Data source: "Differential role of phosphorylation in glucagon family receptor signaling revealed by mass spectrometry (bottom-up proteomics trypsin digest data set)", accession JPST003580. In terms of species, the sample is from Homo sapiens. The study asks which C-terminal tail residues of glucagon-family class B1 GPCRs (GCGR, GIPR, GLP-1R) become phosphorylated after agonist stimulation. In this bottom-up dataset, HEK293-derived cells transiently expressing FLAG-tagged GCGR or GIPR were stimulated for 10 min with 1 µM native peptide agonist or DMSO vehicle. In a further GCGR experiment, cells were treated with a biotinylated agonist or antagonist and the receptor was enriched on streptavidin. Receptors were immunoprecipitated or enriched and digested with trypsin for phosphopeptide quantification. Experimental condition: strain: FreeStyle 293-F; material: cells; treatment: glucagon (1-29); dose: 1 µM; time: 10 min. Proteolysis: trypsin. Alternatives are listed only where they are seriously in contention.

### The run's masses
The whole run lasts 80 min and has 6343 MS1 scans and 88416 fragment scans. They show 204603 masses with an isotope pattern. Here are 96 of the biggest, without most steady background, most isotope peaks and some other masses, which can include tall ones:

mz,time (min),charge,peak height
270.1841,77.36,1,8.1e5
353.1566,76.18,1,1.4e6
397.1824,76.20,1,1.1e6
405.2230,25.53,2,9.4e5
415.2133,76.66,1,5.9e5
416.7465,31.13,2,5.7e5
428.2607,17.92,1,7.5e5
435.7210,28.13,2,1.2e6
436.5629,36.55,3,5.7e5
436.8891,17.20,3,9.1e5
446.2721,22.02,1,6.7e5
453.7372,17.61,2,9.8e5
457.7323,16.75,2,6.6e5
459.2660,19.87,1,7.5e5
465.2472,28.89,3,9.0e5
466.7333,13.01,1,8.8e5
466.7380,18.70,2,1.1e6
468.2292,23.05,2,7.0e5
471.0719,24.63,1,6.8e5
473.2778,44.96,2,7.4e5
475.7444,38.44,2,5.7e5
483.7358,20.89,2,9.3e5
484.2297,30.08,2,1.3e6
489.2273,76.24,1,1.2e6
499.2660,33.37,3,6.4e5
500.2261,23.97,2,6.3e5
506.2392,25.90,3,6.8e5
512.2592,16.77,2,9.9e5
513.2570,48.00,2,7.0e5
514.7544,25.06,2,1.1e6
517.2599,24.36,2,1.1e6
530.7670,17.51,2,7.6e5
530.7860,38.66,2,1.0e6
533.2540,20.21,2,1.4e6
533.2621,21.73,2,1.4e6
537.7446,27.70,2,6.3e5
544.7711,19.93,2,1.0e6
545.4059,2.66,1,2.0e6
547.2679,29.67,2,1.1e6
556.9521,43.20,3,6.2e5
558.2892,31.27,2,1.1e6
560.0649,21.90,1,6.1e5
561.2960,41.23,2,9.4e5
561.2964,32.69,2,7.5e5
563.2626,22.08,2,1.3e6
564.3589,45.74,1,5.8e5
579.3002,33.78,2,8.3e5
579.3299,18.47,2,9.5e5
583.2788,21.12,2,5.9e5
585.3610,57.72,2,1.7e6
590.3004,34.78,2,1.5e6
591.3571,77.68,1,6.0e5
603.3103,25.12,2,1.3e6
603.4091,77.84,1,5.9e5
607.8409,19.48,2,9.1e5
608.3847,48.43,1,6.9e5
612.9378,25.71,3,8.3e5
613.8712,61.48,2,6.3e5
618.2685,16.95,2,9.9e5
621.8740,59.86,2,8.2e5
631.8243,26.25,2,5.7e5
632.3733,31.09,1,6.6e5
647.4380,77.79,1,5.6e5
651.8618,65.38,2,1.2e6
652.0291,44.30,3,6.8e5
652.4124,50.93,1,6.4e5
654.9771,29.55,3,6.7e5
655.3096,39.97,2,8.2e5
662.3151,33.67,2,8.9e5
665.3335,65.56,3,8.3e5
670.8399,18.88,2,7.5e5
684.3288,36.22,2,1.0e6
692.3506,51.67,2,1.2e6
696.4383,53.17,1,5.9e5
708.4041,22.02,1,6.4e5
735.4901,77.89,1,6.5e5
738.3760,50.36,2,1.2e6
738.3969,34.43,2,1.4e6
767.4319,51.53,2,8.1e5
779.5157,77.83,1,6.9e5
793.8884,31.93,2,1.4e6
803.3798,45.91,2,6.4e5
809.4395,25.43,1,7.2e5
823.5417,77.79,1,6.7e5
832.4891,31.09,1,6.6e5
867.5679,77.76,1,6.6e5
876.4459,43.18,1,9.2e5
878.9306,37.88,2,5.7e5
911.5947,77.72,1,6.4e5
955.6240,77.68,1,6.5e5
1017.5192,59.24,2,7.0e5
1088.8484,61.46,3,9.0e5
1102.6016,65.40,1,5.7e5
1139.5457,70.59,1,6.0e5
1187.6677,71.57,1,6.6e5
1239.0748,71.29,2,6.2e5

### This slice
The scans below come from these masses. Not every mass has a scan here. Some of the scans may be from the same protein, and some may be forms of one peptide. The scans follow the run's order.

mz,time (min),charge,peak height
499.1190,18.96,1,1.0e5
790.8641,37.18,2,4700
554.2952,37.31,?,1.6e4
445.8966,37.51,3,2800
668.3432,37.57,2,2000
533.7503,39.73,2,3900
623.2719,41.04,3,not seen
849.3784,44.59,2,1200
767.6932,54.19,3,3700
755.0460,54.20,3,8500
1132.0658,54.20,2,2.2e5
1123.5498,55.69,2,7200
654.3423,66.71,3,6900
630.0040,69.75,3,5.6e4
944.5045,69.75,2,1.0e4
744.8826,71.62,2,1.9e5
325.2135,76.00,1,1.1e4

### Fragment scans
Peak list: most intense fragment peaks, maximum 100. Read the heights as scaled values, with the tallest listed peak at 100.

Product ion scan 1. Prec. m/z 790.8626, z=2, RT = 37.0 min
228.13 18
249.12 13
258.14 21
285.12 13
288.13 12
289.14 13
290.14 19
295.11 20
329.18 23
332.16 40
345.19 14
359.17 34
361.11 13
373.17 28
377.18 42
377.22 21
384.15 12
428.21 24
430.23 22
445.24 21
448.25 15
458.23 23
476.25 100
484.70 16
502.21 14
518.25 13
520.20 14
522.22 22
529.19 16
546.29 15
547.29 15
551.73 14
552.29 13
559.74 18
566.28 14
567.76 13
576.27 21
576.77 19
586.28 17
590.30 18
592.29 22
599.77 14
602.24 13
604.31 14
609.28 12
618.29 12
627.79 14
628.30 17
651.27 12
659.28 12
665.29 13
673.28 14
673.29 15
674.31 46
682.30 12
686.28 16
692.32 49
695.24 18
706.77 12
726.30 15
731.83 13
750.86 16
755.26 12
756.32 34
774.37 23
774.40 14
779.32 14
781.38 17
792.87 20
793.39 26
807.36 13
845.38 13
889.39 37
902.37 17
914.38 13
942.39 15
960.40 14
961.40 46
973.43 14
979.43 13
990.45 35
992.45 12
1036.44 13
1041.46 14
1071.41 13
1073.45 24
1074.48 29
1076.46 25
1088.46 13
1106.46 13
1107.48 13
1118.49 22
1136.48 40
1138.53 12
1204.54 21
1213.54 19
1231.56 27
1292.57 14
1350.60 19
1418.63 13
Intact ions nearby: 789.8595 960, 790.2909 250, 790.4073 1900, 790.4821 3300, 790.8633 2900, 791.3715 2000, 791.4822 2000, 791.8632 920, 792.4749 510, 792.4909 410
Peak assignments: 332.16 y3+; 445.24 y4+; 546.29 y5+; 774.37 y8+; 889.39 y9+; 990.45 y10+; 1204.54 y12+; 377.18 b4+; 476.25 b5+; 692.32 b7+; 807.36 b8+; 1136.48 b12+; 428.21 y4-NH3+; 586.28 y6-NH3+; 973.43 y10-NH3+; 1088.46 y11-NH3+; 288.13 b3-H2O+; 359.17 b4-H2O+; 458.23 b5-H2O+; 674.31 b7-H2O+; 960.40 b10-H2O+; 1231.56 b13-H2O+; 448.25 a5+; 258.14 internal SAV; 329.18 internal TIN
Potential peptides:
#1 AFSAVDTDGNGTINAQ (high)

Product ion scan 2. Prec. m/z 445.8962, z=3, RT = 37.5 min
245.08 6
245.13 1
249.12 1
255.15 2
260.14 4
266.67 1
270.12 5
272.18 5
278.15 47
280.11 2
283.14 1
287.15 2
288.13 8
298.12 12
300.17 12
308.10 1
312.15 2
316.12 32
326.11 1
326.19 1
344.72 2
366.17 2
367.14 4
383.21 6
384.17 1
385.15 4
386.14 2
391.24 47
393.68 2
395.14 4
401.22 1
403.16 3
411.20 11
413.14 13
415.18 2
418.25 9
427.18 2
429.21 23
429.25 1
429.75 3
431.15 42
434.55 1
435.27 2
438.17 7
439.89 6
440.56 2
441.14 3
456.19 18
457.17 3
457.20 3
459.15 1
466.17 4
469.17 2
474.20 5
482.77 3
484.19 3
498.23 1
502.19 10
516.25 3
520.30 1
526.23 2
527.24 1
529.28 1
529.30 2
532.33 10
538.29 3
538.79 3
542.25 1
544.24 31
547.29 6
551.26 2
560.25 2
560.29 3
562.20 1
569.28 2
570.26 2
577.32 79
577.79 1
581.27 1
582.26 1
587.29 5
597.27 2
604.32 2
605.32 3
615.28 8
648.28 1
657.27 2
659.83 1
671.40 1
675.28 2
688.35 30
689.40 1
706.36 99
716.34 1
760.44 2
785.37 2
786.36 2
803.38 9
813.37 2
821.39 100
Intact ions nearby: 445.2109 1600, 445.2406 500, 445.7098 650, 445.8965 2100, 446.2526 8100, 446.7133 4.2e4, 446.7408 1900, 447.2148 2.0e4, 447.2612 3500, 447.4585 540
Peak assignments: 435.27 y3+; 532.33 y4+; 266.67 y4++; 344.72 y5++; 418.25 y6++; 482.77 y7++; 547.29 y8++; 604.32 y9++; 671.40 y5-NH3+; 538.29 y8-H2O++; 538.79 y8-NH3++; 786.36 b6-H2O+; 393.68 b6-H2O++; 439.89 prec-H2O+++
Potential peptides:
#1 QNEEFRPFIR (fairly high)
Another precursor seems to contribute: ADEWLMK/2 at m/z 446.71, with 278.15 y2+; 391.24 y3+; 502.19 b4+; 577.32 y4+; 615.28 b5+; 706.36 y5+; 821.39 y6+

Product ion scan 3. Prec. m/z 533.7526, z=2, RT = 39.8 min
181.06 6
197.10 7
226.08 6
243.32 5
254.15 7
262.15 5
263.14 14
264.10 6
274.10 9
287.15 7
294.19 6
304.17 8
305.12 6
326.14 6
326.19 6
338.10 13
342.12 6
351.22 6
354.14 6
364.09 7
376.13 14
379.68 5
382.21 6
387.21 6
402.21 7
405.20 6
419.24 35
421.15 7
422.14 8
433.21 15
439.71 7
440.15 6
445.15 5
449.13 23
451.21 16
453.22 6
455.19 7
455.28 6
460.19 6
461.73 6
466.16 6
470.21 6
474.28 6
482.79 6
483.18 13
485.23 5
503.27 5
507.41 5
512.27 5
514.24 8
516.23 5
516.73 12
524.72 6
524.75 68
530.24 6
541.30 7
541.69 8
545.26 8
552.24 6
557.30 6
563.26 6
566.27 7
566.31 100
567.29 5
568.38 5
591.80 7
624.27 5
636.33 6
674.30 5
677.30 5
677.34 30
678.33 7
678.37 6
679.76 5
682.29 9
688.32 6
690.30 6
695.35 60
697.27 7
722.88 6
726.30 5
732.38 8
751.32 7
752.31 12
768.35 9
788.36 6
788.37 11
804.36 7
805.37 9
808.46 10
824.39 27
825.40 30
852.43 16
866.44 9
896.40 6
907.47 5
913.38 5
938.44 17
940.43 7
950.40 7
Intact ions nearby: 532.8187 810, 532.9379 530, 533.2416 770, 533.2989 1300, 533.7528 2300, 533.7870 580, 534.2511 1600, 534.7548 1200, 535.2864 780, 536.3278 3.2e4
Peak assignments: 263.14 y2+; 419.24 y3+; 566.31 y4+; 695.35 y5+; 824.39 y6+; 938.44 y7+; 804.36 b6+; 451.21 b7++; 402.21 y3-NH3+; 677.34 y5-H2O+; 678.33 y5-NH3+; 354.14 b3-H2O+; 483.18 b4-H2O+; 524.75 prec-H2O++
Potential peptides:
#1 QNEEFRPF (high)

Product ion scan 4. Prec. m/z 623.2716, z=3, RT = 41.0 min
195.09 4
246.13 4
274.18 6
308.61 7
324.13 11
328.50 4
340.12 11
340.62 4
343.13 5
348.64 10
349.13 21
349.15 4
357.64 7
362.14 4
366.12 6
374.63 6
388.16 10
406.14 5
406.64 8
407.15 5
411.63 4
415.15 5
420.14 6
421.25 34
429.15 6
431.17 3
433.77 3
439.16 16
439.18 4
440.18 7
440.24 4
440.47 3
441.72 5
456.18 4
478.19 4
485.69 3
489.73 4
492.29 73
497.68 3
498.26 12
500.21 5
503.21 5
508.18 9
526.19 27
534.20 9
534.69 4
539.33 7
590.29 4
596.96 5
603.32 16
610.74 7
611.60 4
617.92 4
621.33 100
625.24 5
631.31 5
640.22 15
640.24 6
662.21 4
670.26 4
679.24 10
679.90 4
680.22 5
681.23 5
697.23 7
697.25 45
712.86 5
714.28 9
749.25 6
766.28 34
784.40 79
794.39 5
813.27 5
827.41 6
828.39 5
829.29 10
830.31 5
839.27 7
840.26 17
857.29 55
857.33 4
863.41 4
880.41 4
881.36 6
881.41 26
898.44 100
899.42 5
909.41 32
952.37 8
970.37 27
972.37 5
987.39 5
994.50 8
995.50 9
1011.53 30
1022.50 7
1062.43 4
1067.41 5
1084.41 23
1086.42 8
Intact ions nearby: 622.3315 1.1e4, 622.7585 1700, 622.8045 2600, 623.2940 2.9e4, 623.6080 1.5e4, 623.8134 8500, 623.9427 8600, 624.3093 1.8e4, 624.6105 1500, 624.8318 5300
Peak assignments: 274.18 y2+; 421.25 y3+; 492.29 y4+; 621.33 y5+; 784.40 y6+; 898.44 y7+; 1011.53 y8+; 195.09 b2+; 324.13 b3+; 439.16 b4+; 526.19 b5+; 640.22 b6+; 697.25 b7+; 349.13 b7++; 857.29 b8+; 429.15 b8++; 970.37 b9+; 485.69 b9++; 1084.41 b10+; 603.32 y5-H2O+; 881.41 y7-NH3+; 994.50 y8-NH3+; 508.18 b5-H2O+; 679.24 b7-H2O+; 680.22 b7-NH3+; 340.12 b7-H2O++; 340.62 b7-NH3++; 839.27 b8-H2O+; 840.26 b8-NH3+; 420.14 b8-H2O++; 952.37 b9-H2O+; 534.20 b10-NH3++; 829.29 a8+; 407.15 internal NYE; 478.19 internal NYEA; 995.50 y8-NH3+ iso1
Potential peptides:
#1 GHEDSNGC(cam)INYEAFVR (high)

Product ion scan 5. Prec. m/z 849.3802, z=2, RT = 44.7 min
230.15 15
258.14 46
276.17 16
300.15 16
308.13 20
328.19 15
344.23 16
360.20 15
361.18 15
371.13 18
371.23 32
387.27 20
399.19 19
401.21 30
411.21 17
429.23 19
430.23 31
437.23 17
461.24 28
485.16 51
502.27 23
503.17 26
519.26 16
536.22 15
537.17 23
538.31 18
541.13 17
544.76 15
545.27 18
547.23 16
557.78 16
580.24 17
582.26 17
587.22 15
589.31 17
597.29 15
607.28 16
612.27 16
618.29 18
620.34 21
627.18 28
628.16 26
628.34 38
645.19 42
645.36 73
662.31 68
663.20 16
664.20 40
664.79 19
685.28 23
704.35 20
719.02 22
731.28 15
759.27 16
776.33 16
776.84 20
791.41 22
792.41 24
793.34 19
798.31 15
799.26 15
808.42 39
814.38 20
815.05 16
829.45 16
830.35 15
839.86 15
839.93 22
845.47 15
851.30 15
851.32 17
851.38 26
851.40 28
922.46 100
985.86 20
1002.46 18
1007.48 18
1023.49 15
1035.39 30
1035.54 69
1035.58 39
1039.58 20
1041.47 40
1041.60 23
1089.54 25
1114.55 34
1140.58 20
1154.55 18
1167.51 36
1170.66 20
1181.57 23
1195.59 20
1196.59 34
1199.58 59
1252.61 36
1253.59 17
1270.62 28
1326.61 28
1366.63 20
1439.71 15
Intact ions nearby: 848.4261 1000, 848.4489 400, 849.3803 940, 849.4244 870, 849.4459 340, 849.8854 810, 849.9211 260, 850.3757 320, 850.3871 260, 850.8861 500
Peak assignments: 387.27 y3+; 645.36 y5+; 808.42 y6+; 922.46 y7+; 1035.54 y8+; 1195.59 y9+; 1252.61 y10+; 1366.63 y11+; 503.17 b5+; 663.20 b6+; 628.34 y5-NH3+; 791.41 y6-NH3+; 618.29 y10-NH3++; 776.33 y13-NH3++; 485.16 b5-H2O+; 645.19 b6-H2O+; 759.27 b7-NH3+; 1035.39 b9-H2O+; 776.84 y13-NH3++ iso1
Potential peptides:
#1 EDSNGC(cam)INYEELVR (high)

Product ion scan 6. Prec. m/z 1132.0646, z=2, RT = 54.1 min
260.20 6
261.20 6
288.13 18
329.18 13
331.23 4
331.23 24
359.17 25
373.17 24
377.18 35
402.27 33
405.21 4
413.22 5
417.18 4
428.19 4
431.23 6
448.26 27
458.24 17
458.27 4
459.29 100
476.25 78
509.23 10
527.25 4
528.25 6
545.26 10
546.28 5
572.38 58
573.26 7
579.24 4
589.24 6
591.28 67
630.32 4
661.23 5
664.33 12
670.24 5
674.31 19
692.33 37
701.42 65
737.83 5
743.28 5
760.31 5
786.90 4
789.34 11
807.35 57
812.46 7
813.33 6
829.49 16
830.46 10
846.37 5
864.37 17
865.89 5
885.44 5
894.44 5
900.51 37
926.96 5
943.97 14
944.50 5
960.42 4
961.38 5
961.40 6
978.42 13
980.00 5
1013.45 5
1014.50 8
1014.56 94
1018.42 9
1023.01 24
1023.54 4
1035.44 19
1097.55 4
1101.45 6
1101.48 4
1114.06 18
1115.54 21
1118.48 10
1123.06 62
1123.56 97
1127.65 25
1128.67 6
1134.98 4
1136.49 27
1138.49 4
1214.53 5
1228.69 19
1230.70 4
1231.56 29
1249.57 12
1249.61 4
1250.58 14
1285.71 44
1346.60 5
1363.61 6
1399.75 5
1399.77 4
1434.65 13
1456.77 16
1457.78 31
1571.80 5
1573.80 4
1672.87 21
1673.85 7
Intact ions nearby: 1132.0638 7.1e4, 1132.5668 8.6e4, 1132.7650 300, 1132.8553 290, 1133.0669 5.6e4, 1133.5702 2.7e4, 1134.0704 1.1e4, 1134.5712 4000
Compared with scan 1, this peptide measures about 682.40 Da heavier. Recurring here: scan 1's b4+, b5+, b7+, b8+ and b12+. Moved by the same mass: scan 1's y3+ to 1014.56 (y10+ here), y4+ to 1127.65 (y11+ here), y5+ to 1228.69 (y12+ here), y8+ to 1456.77 (y15+ here), y9+ to 1571.80 (y16+ here).
Peak assignments: 260.20 y2+; 331.23 y3+; 402.27 y4+; 459.29 y5+; 572.38 y6+; 701.42 y7+; 829.49 y8+; 900.51 y9+; 1014.56 y10+; 1127.65 y11+; 1228.69 y12+; 1285.71 y13+; 1399.75 y14+; 1456.77 y15+; 1571.80 y16+; 1672.87 y17+; 894.44 y18++; 943.97 y19++; 1023.01 y21++; 377.18 b4+; 476.25 b5+; 591.28 b6+; 692.33 b7+; 807.35 b8+; 864.37 b9+; 978.42 b10+; 1035.44 b11+; 1136.49 b12+; 1249.57 b13+; 1363.61 b14+; 1434.65 b15+; 812.46 y8-NH3+; 885.44 y18-H2O++; 1014.50 y21-NH3++; 288.13 b3-H2O+; 359.17 b4-H2O+; 458.24 b5-H2O+; 573.26 b6-H2O+; 674.31 b7-H2O+; 789.34 b8-H2O+; 846.37 b9-H2O+; 960.42 b10-H2O+; 961.38 b10-NH3+; 1018.42 b11-NH3+; 1118.48 b12-H2O+; 1231.56 b13-H2O+; 1346.60 b14-NH3+; 448.26 a5+; 664.33 a7+; 1123.06 prec-H2O++; 1123.56 prec-NH3++; 329.18 internal TIN; 373.17 internal SAVD; 1250.58 b13+ iso1
Potential peptides:
#1 AFSAVDTDGNGTINAQELGAALK (high)

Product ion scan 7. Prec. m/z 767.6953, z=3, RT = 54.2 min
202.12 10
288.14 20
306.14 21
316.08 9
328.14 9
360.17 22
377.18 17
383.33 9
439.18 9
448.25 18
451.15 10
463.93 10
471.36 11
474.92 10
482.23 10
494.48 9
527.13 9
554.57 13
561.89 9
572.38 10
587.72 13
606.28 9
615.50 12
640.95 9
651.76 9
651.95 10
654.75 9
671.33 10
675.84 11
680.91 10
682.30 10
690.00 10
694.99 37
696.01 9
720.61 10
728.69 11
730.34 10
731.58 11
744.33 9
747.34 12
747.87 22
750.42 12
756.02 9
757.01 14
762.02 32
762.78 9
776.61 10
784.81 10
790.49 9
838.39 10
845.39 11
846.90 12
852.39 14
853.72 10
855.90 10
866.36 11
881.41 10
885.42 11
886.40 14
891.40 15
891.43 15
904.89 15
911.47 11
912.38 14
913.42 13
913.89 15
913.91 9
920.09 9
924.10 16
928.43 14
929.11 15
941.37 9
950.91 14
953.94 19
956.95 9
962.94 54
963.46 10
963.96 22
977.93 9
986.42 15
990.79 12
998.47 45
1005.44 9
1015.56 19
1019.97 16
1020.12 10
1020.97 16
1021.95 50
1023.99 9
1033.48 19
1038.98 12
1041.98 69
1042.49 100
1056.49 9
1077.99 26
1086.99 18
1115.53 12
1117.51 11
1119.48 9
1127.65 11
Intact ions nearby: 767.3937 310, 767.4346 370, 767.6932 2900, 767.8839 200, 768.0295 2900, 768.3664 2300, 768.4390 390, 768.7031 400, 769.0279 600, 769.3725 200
Peak assignments: nothing assigned
Potential peptides: unknown

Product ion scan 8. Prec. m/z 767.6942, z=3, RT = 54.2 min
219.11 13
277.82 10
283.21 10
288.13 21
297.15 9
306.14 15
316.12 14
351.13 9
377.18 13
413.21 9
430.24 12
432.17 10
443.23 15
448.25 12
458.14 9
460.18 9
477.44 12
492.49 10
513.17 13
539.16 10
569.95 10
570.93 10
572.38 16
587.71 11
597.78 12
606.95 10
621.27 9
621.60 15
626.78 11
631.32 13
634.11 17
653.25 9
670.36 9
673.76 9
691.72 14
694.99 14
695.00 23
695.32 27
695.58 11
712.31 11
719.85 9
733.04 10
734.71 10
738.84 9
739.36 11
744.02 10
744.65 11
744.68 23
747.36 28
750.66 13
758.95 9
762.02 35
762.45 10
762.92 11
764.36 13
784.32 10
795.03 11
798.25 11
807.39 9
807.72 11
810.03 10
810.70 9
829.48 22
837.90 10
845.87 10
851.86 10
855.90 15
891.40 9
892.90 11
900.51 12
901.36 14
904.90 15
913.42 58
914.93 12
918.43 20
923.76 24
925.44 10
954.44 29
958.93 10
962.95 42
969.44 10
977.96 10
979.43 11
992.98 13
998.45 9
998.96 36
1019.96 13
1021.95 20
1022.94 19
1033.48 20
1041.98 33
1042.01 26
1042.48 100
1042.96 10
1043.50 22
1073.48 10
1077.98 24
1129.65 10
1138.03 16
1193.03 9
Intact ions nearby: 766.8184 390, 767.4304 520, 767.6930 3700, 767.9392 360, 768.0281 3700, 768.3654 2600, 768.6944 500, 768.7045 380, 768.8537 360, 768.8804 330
Peak assignments: 572.38 y6+; 829.48 y8+; 900.51 y9+; 855.90 y17++; 913.42 y18++; 962.95 y19++; 1041.98 y21++; 219.11 b2+; 306.14 b3+; 377.18 b4+; 904.90 y18-NH3++; 954.44 y19-NH3++; 288.13 b3-H2O+; 762.02 prec-NH3+++
Potential peptides:
#1 AFSAVDTDGNGTINAQELGAALK with a calcium ion in place of two protons (+37.947 Da); the site is not settled (low)

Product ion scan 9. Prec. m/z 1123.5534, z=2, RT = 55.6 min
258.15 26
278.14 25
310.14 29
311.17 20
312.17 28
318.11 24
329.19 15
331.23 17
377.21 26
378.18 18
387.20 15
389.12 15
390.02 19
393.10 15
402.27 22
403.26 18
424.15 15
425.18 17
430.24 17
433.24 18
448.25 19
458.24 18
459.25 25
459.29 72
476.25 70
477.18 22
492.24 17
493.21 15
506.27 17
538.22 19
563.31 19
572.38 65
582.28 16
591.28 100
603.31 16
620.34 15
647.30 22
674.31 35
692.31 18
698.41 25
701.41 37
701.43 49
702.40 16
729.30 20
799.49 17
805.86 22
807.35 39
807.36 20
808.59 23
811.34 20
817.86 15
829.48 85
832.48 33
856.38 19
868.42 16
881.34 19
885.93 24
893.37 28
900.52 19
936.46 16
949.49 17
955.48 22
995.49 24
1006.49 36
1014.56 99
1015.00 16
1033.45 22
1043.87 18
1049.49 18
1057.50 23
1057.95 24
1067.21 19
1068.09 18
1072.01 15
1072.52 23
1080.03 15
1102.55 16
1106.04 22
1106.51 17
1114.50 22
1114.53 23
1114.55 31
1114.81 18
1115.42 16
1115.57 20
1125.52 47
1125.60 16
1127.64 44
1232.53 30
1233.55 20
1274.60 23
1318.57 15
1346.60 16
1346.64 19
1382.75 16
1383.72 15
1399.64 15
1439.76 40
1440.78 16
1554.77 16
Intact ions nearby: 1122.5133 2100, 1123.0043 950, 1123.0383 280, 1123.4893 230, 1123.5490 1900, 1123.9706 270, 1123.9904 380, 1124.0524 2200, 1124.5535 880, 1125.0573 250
Compared with scan 6, this peptide measures about 17.02 Da lighter. Shared peaks include scan 6's y4+, y5+, y6+, y7+, y8+, y9+, y10+ and y11+. Moved by the same mass: that scan's b13+ to 1232.53, b14+ to 1346.60, y14+ to 1382.75, y15+ to 1439.76, y16+ to 1554.77.
Peak assignments: 331.23 y3+; 402.27 y4+; 459.29 y5+; 572.38 y6+; 701.41 y7+; 829.48 y8+; 900.52 y9+; 1014.56 y10+; 1127.64 y11+; 1382.75 y14+; 1439.76 y15+; 1554.77 y16+; 885.93 y18++; 476.25 b5+; 591.28 b6+; 692.31 b7+; 807.35 b8+; 1232.53 b13+; 1346.60 b14+; 458.24 b5-H2O+; 674.31 b7-H2O+; 1399.64 b15-H2O+; 448.25 a5+; 1114.55 prec-H2O++; 258.15 internal SAV
Potential peptides:
#1 AFSAVDTDGN(-nh3)GTINAQELGAALK (medium)

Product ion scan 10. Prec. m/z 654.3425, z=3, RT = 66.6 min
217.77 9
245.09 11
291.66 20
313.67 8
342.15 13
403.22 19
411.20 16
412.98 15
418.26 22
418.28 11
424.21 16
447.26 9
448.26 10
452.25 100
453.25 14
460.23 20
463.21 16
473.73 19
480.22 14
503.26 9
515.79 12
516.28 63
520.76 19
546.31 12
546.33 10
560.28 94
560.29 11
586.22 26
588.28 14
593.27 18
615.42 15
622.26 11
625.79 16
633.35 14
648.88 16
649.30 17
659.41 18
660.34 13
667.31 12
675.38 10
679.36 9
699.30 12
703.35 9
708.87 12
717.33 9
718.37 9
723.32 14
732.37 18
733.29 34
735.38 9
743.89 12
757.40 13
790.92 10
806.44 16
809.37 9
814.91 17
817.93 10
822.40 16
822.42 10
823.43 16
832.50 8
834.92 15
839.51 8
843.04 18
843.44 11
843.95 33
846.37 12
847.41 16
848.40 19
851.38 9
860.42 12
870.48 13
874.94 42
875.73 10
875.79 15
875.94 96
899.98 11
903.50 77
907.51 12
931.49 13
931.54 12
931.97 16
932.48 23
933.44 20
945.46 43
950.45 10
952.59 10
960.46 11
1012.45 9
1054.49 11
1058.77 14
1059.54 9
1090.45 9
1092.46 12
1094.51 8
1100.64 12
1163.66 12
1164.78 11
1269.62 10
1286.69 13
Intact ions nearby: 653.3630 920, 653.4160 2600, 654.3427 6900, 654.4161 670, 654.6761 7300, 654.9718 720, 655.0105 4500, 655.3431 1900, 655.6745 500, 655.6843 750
Peak assignments: 418.26 y4+; 546.33 y5+; 659.41 y6+; 806.44 y7+; 903.50 y8+; 452.25 y8++; 1163.66 y10+; 679.36 y11++; 743.89 y12++; 874.94 y14++; 931.49 y15++; 945.46 b7+; 839.51 y8-CH4SO+; 952.59 y9-CH4SO+; 735.38 y12-NH3++; 520.76 b8-H2O++; 586.22 internal DFEH(cam)
Potential peptides:
#1 VLDFEH(cam)FLPM(ox)LQTVAK (low)
#2 VLDFE(cam)HFLPM(ox)LQTVAK (very low)

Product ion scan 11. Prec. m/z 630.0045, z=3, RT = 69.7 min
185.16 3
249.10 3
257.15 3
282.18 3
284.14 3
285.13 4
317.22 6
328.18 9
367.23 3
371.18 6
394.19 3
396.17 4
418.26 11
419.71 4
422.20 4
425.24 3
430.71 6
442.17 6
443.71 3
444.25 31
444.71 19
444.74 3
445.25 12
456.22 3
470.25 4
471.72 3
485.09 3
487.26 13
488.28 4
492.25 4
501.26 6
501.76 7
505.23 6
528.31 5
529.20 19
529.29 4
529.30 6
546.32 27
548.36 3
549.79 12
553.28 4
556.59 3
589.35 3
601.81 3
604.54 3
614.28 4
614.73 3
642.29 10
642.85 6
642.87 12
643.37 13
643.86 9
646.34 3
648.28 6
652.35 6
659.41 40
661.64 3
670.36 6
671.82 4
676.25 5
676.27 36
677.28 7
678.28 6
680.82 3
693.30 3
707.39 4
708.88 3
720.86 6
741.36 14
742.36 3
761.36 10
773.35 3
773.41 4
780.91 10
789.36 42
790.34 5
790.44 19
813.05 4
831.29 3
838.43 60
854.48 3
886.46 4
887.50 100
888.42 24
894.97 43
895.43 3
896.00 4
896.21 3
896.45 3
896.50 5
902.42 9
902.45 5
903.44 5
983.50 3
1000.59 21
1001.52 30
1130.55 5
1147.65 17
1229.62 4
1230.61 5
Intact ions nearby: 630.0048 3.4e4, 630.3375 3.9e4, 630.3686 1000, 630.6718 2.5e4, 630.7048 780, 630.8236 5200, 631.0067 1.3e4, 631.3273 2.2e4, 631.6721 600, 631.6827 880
Peak assignments: 317.22 y3+; 418.26 y4+; 546.32 y5+; 659.41 y6+; 790.44 y7+; 887.50 y8+; 444.25 y8++; 1000.59 y9+; 1147.65 y10+; 642.87 y11++; 707.39 y12++; 780.91 y13++; 838.43 y14++; 894.97 y15++; 328.18 b3+; 741.36 b6+; 371.18 b6++; 888.42 b7+; 444.71 b7++; 1001.52 b8+; 501.26 b8++; 549.79 b9++; 1229.62 b10+; 528.31 y5-H2O+; 529.30 y5-NH3+; 886.46 y15-NH3++; 983.50 b8-H2O+; 492.25 b8-H2O++; 505.23 internal LDFE; 529.20 internal DFEH; 670.36 internal PMLQTV; 501.76 b8++ iso1; 643.37 y11++ iso1
Potential peptides:
#1 VLDFEHFLPMLQTVAK (high)

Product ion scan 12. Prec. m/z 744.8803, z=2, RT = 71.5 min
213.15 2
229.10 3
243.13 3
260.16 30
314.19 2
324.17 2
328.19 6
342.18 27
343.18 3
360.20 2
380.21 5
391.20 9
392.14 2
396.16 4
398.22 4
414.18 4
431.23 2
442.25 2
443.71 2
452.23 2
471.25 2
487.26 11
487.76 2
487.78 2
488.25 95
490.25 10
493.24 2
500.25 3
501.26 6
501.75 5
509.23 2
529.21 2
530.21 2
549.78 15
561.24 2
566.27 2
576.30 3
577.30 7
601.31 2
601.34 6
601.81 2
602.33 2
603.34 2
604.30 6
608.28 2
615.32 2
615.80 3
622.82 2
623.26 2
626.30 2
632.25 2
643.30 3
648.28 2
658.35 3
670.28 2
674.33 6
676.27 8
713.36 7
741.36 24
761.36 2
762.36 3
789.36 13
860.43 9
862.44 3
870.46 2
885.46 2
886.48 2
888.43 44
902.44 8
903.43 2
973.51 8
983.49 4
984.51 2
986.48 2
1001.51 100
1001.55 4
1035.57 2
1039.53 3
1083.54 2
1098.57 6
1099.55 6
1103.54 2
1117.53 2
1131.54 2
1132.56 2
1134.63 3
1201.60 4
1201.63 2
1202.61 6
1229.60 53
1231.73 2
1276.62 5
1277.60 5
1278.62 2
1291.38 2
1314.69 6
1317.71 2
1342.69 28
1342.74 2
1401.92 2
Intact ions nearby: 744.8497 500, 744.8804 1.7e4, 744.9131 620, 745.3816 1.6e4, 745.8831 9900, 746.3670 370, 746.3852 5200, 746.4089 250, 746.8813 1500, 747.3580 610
Against scan 11, the neutral mass is about 399.25 Da lighter. Shared peaks include scan 11's b3+, b6+, b7+, b8+, b8++, b9++ and b10+. Moved by the same mass: that scan's y6+ to 260.16 (y2+ here), y7+ to 391.20 (y3+ here), y8+ to 488.25 (y4+ here), y9+ to 601.34 (y5+ here).
Peak assignments: 260.16 y2+; 391.20 y3+; 488.25 y4+; 601.34 y5+; 885.46 y7+; 1276.62 y10+; 328.19 b3+; 604.30 b5+; 741.36 b6+; 888.43 b7+; 1001.51 b8+; 501.26 b8++; 1098.57 b9+; 549.78 b9++; 1229.60 b10+; 1342.69 b11+; 243.13 y2-NH3+; 983.49 b8-H2O+; 576.30 a5+; 713.36 a6+; 860.43 a7+; 973.51 a8+; 1314.69 a11+; 229.10 internal PM; 342.18 internal LPM; 392.14 internal DFE; 396.16 internal FEH-H2O; 398.22 internal HFL; 414.18 internal FEH; 529.21 internal DFEH; 561.24 internal FEHF
Potential peptides:
#1 VLDFEHFLPMLQ (high)

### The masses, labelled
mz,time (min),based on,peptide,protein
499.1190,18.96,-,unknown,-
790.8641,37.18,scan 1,AFSAVDTDGNGTINAQ,"CALML5, a contaminant"
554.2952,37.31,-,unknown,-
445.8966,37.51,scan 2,QNEEFRPFIR,RER1
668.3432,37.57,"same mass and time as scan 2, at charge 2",QNEEFRPFIR,RER1
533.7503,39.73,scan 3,QNEEFRPF,RER1
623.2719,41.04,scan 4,GHEDSNGC(cam)INYEAFVR,MYL6
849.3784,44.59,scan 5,EDSNGC(cam)INYEELVR,a variant or close relative of MYL6
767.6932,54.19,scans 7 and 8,AFSAVDTDGNGTINAQELGAALK with a calcium ion in place of two protons (+37.947 Da) (unlocalised) (only a guess),"CALML5, a contaminant, if the peptide is right"
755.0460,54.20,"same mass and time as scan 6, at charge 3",AFSAVDTDGNGTINAQELGAALK,"CALML5, a contaminant"
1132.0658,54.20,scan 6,AFSAVDTDGNGTINAQELGAALK,"CALML5, a contaminant"
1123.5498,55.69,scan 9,AFSAVDTDGN(-nh3)GTINAQELGAALK (uncertain),"CALML5, a contaminant, if the peptide is right"
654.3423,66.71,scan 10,VLDFEH(cam)FLPM(ox)LQTVAK (uncertain),"MYL6, if the peptide is right"
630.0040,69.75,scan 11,VLDFEHFLPMLQTVAK,MYL6
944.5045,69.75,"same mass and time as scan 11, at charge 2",VLDFEHFLPMLQTVAK,MYL6
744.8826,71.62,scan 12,VLDFEHFLPMLQ,MYL6
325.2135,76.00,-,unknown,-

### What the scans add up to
- Scans 1 and 6: 2 peptides of Calmodulin-like protein 5 (CALML5, Q9NZT1), a common contaminant. These scans cover residues 16-38 of its 146 residues. Scans 8 and 9 may belong here too.
- Scans 2 and 3: 2 peptides of Protein RER1 (RER1, O15258). These scans cover residues 105-114 of its 196 residues.
- Scans 4, 5, 11 and 12: 4 peptides of Myosin light polypeptide 6 (MYL6, P60660) or of its close relatives. Scan 10 may belong here too.